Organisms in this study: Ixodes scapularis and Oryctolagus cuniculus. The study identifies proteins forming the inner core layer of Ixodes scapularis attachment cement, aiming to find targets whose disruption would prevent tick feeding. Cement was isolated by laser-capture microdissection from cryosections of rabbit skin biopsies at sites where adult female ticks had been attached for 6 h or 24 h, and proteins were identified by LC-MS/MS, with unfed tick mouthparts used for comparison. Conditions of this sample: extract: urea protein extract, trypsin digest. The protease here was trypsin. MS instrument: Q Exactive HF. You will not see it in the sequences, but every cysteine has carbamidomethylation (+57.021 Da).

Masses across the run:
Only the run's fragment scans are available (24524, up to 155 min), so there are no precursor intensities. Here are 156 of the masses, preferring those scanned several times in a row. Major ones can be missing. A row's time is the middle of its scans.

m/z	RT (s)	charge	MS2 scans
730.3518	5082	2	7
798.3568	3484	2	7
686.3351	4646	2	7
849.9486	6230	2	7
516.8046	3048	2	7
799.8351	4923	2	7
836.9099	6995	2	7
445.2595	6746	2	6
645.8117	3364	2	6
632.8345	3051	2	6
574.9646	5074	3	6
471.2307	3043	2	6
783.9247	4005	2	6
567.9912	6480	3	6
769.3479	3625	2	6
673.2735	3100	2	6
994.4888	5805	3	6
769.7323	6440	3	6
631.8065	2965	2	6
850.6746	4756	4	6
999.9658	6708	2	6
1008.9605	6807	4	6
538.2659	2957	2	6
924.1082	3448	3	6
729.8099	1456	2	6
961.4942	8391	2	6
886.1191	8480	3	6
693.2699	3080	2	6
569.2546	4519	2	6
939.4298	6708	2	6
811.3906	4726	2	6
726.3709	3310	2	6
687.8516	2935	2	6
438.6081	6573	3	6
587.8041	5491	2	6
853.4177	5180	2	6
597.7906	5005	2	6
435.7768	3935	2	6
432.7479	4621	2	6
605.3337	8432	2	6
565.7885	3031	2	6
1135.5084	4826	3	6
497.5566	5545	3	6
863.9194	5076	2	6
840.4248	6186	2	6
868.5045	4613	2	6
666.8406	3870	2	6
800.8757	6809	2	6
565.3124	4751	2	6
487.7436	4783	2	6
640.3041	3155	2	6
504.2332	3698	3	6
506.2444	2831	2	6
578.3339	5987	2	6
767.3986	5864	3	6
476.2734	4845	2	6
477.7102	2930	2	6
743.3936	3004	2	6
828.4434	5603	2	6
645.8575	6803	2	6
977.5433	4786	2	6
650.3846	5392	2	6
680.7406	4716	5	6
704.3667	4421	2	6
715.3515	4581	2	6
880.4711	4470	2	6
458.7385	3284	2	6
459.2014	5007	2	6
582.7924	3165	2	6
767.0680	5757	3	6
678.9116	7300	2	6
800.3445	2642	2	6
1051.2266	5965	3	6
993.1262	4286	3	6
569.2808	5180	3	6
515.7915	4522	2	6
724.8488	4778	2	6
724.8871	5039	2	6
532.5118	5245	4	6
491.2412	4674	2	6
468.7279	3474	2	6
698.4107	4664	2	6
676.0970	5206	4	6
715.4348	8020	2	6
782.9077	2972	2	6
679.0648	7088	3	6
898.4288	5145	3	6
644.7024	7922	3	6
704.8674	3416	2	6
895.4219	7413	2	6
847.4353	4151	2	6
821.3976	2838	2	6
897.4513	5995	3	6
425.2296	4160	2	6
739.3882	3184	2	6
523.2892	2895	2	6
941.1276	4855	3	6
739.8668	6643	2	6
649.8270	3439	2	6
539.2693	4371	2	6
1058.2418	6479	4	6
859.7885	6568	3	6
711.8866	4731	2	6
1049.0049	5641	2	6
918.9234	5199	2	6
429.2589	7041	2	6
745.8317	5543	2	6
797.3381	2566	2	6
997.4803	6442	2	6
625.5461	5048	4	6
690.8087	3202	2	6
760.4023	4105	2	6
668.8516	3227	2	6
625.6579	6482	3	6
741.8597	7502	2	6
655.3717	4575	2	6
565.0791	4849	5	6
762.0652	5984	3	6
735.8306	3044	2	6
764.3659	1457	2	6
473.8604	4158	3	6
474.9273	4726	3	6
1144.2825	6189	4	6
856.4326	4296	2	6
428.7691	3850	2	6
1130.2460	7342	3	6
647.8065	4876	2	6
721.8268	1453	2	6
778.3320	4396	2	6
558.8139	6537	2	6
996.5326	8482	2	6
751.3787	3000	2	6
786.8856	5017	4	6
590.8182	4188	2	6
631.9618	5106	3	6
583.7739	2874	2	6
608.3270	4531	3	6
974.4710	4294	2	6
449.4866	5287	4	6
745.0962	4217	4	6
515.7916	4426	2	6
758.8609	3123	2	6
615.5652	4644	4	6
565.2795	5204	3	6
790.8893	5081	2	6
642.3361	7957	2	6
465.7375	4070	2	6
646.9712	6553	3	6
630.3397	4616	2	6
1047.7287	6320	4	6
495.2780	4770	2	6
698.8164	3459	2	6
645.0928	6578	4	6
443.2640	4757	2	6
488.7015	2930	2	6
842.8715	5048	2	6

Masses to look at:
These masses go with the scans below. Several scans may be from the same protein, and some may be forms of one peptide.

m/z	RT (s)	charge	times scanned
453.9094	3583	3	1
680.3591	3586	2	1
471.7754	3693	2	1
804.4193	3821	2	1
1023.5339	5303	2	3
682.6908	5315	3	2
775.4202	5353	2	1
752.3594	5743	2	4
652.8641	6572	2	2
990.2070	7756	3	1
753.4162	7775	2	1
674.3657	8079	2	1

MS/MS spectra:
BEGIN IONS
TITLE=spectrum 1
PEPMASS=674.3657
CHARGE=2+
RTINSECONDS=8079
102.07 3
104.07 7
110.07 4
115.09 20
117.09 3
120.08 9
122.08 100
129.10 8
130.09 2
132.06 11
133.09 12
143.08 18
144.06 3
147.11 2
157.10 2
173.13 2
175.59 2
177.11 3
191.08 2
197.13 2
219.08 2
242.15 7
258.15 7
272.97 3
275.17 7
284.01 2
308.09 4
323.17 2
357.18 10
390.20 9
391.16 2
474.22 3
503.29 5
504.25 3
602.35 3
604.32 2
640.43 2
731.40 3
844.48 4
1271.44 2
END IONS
Assigned peaks:
ion	m/z
y1	147.11
y2	275.17
y3	390.20
y5	602.35
y6	731.40
y7	844.48
b1	143.08
b2	242.15
b3	357.18
b4	504.25
y1-H2O	129.10
y1-NH3	130.09
y2-NH3	258.15
a1	115.09
F immonium	120.08
Matches:
1. [Carbamyl]-VVDFLEVIDQK (prob. 90%)

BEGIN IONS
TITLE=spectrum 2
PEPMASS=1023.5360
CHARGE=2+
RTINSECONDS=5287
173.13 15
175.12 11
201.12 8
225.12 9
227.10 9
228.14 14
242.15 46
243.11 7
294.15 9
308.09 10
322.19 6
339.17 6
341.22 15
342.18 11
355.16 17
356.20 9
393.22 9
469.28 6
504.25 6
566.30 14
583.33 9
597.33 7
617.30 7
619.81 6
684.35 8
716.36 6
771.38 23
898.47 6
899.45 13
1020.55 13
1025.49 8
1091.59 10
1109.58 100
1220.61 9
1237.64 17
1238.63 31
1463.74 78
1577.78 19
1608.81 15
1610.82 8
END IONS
Assigned peaks:
ion	m/z
y1	175.12
y2	322.19
y3	393.22
y6	684.35
y7	771.38
y8	899.45
y10	1109.58
y11	1237.64
y13	1463.74
y14	1577.78
b2	242.15
b3	341.22
b4	469.28
b5	583.33
y11-NH3	1220.61
b2-NH3	225.12
b5-NH3	566.30
int(PE)	227.10
int(QV)	228.14
int(QN)	243.11
int(VQN)	342.18
int(PEQ)	355.16
Matches:
1. LQVQNPEQPLQSSGFAFR (prob. 75%)

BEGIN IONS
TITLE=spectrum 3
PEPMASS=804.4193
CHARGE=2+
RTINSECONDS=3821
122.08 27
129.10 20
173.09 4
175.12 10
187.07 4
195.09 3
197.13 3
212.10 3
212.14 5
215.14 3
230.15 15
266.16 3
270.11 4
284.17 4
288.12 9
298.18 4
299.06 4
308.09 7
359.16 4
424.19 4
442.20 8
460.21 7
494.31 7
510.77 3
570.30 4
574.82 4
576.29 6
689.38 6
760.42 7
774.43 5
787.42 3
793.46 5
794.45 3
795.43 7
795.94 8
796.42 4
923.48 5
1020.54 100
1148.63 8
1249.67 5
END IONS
Assigned peaks:
ion	m/z
y1	175.12
y5	576.29
y6	689.38
y7	760.42
y8	923.48
y9	1020.54
y9++	510.77
y10	1148.63
y10++	574.82
y11	1249.67
b2	173.09
b4	359.16
b5	460.21
b3-H2O	212.10
b5-H2O	442.20
b6-H2O	570.30
prec-H2O++	795.43
int(GE)	187.07
int(TK-H2O)	212.14
int(TK)	230.15
int(TGE-H2O)	270.11
int(TGE)	288.12
prec-H2O++ iso1	795.94
Matches:
1. ATGETKPYAICGAIR (prob. 99%)

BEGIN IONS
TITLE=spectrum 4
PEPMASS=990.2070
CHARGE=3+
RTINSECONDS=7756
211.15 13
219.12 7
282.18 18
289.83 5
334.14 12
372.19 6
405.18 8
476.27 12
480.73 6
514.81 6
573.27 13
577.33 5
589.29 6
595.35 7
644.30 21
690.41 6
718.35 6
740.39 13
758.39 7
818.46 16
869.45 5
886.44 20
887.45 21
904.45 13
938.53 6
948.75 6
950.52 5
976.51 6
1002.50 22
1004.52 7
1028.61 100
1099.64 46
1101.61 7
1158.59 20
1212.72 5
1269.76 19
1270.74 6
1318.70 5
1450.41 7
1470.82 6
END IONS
Assigned peaks:
ion	m/z
y4	476.27
y6	690.41
y7	818.46
y9	1028.61
y9++	514.81
y10	1099.64
y11	1212.72
y12	1269.76
y14	1470.82
b2	219.12
b4	405.18
b6	589.29
b7	718.35
b9	904.45
b9-H2O	886.44
int(PL)	211.15
int(PLA)	282.18
int(FAD)	334.14
int(NSGL)	372.19
Matches:
1. AFADALESVPLALAENSGLAPIQTLTEVK (prob. 90%)
Likely co-fragmented peptide: TLSSSTQASIEIDSLFEGVDFYSTITR (3+), giving y5 577.33, b10 976.51, y8 1002.50, y10 1158.59

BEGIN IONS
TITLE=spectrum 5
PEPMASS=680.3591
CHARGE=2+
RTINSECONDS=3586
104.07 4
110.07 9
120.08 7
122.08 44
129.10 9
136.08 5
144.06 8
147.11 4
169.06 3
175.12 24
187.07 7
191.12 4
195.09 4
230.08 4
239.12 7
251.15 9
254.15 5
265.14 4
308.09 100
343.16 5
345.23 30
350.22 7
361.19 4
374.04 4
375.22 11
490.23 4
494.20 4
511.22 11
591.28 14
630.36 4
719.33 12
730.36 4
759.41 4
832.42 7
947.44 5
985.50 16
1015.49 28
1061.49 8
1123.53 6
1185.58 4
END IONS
Assigned peaks:
ion	m/z
y1	175.12
y3	345.23
y6	630.36
y7	759.41
y9	985.50
b3	375.22
b6	730.36
b9	1015.49
a2	191.12
F immonium	120.08
Matches:
1. FARPEEVADVAR (prob. 90%)
Likely co-fragmented peptide: EGINDLQTEADR (2+), giving b2 187.07, y3 361.19, y4 490.23, y5 591.28, y6 719.33, y7 832.42, y8 947.44, y9 1061.49

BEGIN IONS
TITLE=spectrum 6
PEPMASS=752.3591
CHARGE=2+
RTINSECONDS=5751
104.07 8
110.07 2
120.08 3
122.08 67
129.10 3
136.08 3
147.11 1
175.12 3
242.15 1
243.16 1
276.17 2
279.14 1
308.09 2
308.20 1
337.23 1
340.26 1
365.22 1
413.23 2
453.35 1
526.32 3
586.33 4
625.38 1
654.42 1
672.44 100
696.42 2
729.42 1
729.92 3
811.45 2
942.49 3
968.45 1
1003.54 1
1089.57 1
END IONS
Assigned peaks:
ion	m/z
y1	175.12
y2	276.17
y3	413.23
y4	526.32
y5	625.38
y6	696.42
y7	811.45
y8	942.49
y9	1089.57
H immonium	110.07
F immonium	120.08
Matches:
1. DANNFMDAVLHTR (prob. 90%)

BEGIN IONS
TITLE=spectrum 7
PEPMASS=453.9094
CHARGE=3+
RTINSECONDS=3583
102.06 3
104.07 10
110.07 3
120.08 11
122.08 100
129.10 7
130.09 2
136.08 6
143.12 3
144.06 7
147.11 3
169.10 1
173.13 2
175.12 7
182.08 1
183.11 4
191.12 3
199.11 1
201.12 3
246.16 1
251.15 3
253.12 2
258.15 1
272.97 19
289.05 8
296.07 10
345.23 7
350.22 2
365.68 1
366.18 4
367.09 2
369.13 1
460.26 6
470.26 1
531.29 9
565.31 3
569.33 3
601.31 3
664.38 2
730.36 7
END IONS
Same neutral mass as scan 5, in a different charge state and at about the same time. Shared peaks include that scan's b6, y1 and y3.
Assigned peaks:
ion	m/z
y1	175.12
y2	246.16
y3	345.23
y4	460.26
y5	531.29
b5	601.31
b6	730.36
b6++	365.68
a2	191.12
E immonium	102.06
F immonium	120.08
Matches:
1. FARPEEVADVAR (prob. 99%)

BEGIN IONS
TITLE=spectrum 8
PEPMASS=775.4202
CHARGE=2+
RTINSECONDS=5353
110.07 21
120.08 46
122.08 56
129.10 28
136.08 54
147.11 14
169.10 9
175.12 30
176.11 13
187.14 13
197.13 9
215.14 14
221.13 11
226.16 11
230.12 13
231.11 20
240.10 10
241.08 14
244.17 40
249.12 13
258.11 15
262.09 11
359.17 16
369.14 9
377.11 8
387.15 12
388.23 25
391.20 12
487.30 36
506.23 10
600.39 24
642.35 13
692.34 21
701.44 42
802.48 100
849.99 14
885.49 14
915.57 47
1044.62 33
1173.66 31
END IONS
Assigned peaks:
ion	m/z
y1	175.12
y3	388.23
y4	487.30
y5	600.39
y6	701.44
y7	802.48
y8	915.57
y9	1044.62
y10	1173.66
b2	249.12
b4	506.23
b2-H2O	231.11
b3-H2O	359.17
a2	221.13
int(IT-CO)	187.14
int(IT-H2O)	197.13
int(IT)	215.14
int(TQ)	230.12
int(QE-H2O)	240.10
int(QE)	258.11
int(QEE-H2O)	369.14
int(QEE)	387.15
F immonium	120.08
Matches:
1. FTQEEITTIVNVR (prob. 99%)

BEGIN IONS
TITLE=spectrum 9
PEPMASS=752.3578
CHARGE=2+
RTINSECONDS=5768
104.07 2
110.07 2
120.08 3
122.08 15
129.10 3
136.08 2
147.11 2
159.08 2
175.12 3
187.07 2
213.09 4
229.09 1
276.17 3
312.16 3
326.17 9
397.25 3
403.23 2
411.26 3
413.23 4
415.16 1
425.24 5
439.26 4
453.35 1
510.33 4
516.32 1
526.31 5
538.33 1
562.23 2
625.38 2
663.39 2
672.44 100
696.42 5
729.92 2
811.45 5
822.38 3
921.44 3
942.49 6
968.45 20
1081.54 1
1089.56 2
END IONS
Same precursor as scan 6 and at about the same time. Shared peaks include scan 6's y2, y3, y4, y5, y6, y7, y8 and y9.
Assigned peaks:
ion	m/z
y1	175.12
y2	276.17
y3	413.23
y4	526.31
y5	625.38
y6	696.42
y7	811.45
y8	942.49
y9	1089.56
b2	187.07
b4	415.16
b5	562.23
a2	159.08
H immonium	110.07
F immonium	120.08
Matches:
1. DANNFMDAVLHTR (prob. 99%)

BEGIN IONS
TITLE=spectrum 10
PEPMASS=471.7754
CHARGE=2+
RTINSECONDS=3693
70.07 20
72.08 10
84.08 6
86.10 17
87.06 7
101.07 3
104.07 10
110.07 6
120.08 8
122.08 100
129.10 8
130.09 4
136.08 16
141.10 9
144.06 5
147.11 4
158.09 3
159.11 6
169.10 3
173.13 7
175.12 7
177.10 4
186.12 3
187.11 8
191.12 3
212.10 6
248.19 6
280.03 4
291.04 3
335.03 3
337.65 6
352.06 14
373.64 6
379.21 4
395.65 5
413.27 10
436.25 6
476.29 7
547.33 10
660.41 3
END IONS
Assigned peaks:
ion	m/z
y1	175.12
y4	476.29
y5	547.33
y6	660.41
y8++	436.25
b2	169.10
y1-NH3	158.09
a2	141.10
P immonium	70.07
L/I immonium	86.10
N immonium	87.06
Matches:
1. APNLATSIR (prob. 99%)

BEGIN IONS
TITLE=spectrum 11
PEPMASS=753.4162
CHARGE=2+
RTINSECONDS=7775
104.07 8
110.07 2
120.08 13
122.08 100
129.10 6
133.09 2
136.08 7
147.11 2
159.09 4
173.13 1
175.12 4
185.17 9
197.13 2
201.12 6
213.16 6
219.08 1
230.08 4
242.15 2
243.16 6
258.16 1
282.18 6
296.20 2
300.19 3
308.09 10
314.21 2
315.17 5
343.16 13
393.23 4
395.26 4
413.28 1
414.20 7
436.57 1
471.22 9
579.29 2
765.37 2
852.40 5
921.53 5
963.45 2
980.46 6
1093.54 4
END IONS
Assigned peaks:
ion	m/z
y1	175.12
y3	393.23
y5	579.29
y6	765.37
y7	852.40
y8	980.46
y9	1093.54
b2	213.16
b3	300.19
b4	413.28
y8-NH3	963.45
b3-H2O	282.18
b4-H2O	395.26
a2	185.17
int(LSL-H2O)	296.20
int(LSL)	314.21
F immonium	120.08
W immonium	159.09
Matches:
1. VLSLIQSWADAFR (prob. 99%)

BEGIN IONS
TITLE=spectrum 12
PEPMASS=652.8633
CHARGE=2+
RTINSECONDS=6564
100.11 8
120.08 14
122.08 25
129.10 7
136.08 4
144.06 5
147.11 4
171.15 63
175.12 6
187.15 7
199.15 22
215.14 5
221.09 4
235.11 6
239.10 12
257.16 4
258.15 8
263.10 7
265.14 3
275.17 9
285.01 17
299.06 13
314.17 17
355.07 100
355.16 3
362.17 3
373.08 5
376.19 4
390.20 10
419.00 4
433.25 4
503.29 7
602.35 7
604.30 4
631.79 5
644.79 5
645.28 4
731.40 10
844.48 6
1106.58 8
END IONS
Against scan 1, the neutral mass is about 43.00 Da lighter. Recurring here: scan 1's y1, y2, y3, y5, y6 and y7. Shifted by that mass: that scan's b2 to 199.15, b3 to 314.17.
Assigned peaks:
ion	m/z
y1	147.11
y2	275.17
y3	390.20
y4	503.29
y5	602.35
y6	731.40
y7	844.48
y9	1106.58
b2	199.15
b3	314.17
y1-H2O	129.10
y2-H2O	257.16
y2-NH3	258.15
a2	171.15
int(DF-CO)	235.11
int(DF)	263.10
int(VDF)	362.17
int(DFL)	376.19
F immonium	120.08
Matches:
1. VVDFLEVIDQK (prob. 99%)

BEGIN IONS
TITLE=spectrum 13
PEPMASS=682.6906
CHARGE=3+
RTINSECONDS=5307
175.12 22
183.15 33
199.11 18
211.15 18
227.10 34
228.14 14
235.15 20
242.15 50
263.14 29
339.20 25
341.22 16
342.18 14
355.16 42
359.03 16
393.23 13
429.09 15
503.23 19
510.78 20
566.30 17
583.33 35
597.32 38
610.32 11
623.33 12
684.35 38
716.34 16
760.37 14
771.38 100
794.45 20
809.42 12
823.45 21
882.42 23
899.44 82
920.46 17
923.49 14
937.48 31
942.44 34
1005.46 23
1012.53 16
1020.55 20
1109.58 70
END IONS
Assigned peaks:
ion	m/z
y1	175.12
y3	393.23
y5	597.32
y6	684.35
y7	771.38
y8	899.44
y9	1012.53
y10	1109.58
b2	242.15
b3	341.22
b5	583.33
b7	809.42
b8	937.48
y8-NH3	882.42
y11-H2O++	610.32
b5-NH3	566.30
b8-NH3	920.46
int(PL-CO)	183.15
int(PE-CO)	199.11
int(PL)	211.15
int(PE)	227.10
int(QV)	228.14
int(QPL)	339.20
int(VQN)	342.18
int(PEQ)	355.16
Matches:
1. LQVQNPEQPLQSSGFAFR (prob. 75%)

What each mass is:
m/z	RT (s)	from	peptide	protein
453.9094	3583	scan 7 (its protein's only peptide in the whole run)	FARPEEVADVAR	(3R)-3-hydroxyacyl-CoA dehydrogenase (A0A4D5S3Y9) (rests on one peptide)
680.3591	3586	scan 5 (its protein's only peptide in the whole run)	FARPEEVADVAR	(3R)-3-hydroxyacyl-CoA dehydrogenase (A0A4D5S3Y9) (rests on one peptide)
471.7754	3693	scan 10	APNLATSIR	Secreted salivary gland peptide, putative (B7Q2B6)
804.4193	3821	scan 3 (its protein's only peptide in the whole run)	ATGETKPYAICGAIR	RpS21 (rests on one peptide)
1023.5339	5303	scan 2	LQVQNPEQPLQSSGFAFR (uncertain)	-
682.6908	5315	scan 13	LQVQNPEQPLQSSGFAFR (uncertain)	-
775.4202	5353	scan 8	FTQEEITTIVNVR	Secreted salivary gland peptide, putative (B7Q2B6)
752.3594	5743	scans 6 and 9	DANNFMDAVLHTR	Salivary anticoagulant protein P23 (F6KSY2)
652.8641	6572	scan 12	VVDFLEVIDQK	Secreted salivary gland peptide, putative (B7Q2B6)
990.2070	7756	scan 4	AFADALESVPLALAENSGLAPIQTLTEVK	T-complex protein 1 subunit epsilon (B7Q6Y2)
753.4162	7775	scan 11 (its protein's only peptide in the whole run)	VLSLIQSWADAFR	Putative cytosolic sorting protein gga2/tom1 (A0A4D5S0I2) (rests on one peptide)
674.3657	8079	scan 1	[Carbamyl]-VVDFLEVIDQK	Secreted salivary gland peptide, putative (B7Q2B6)

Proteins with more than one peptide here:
- Scans 1, 8, 10 and 12: 3 peptides of Secreted salivary gland peptide, putative (IscW_ISCW024586, B7Q2B6). These scans cover residues 44-56 and 71-90 of its 112 residues.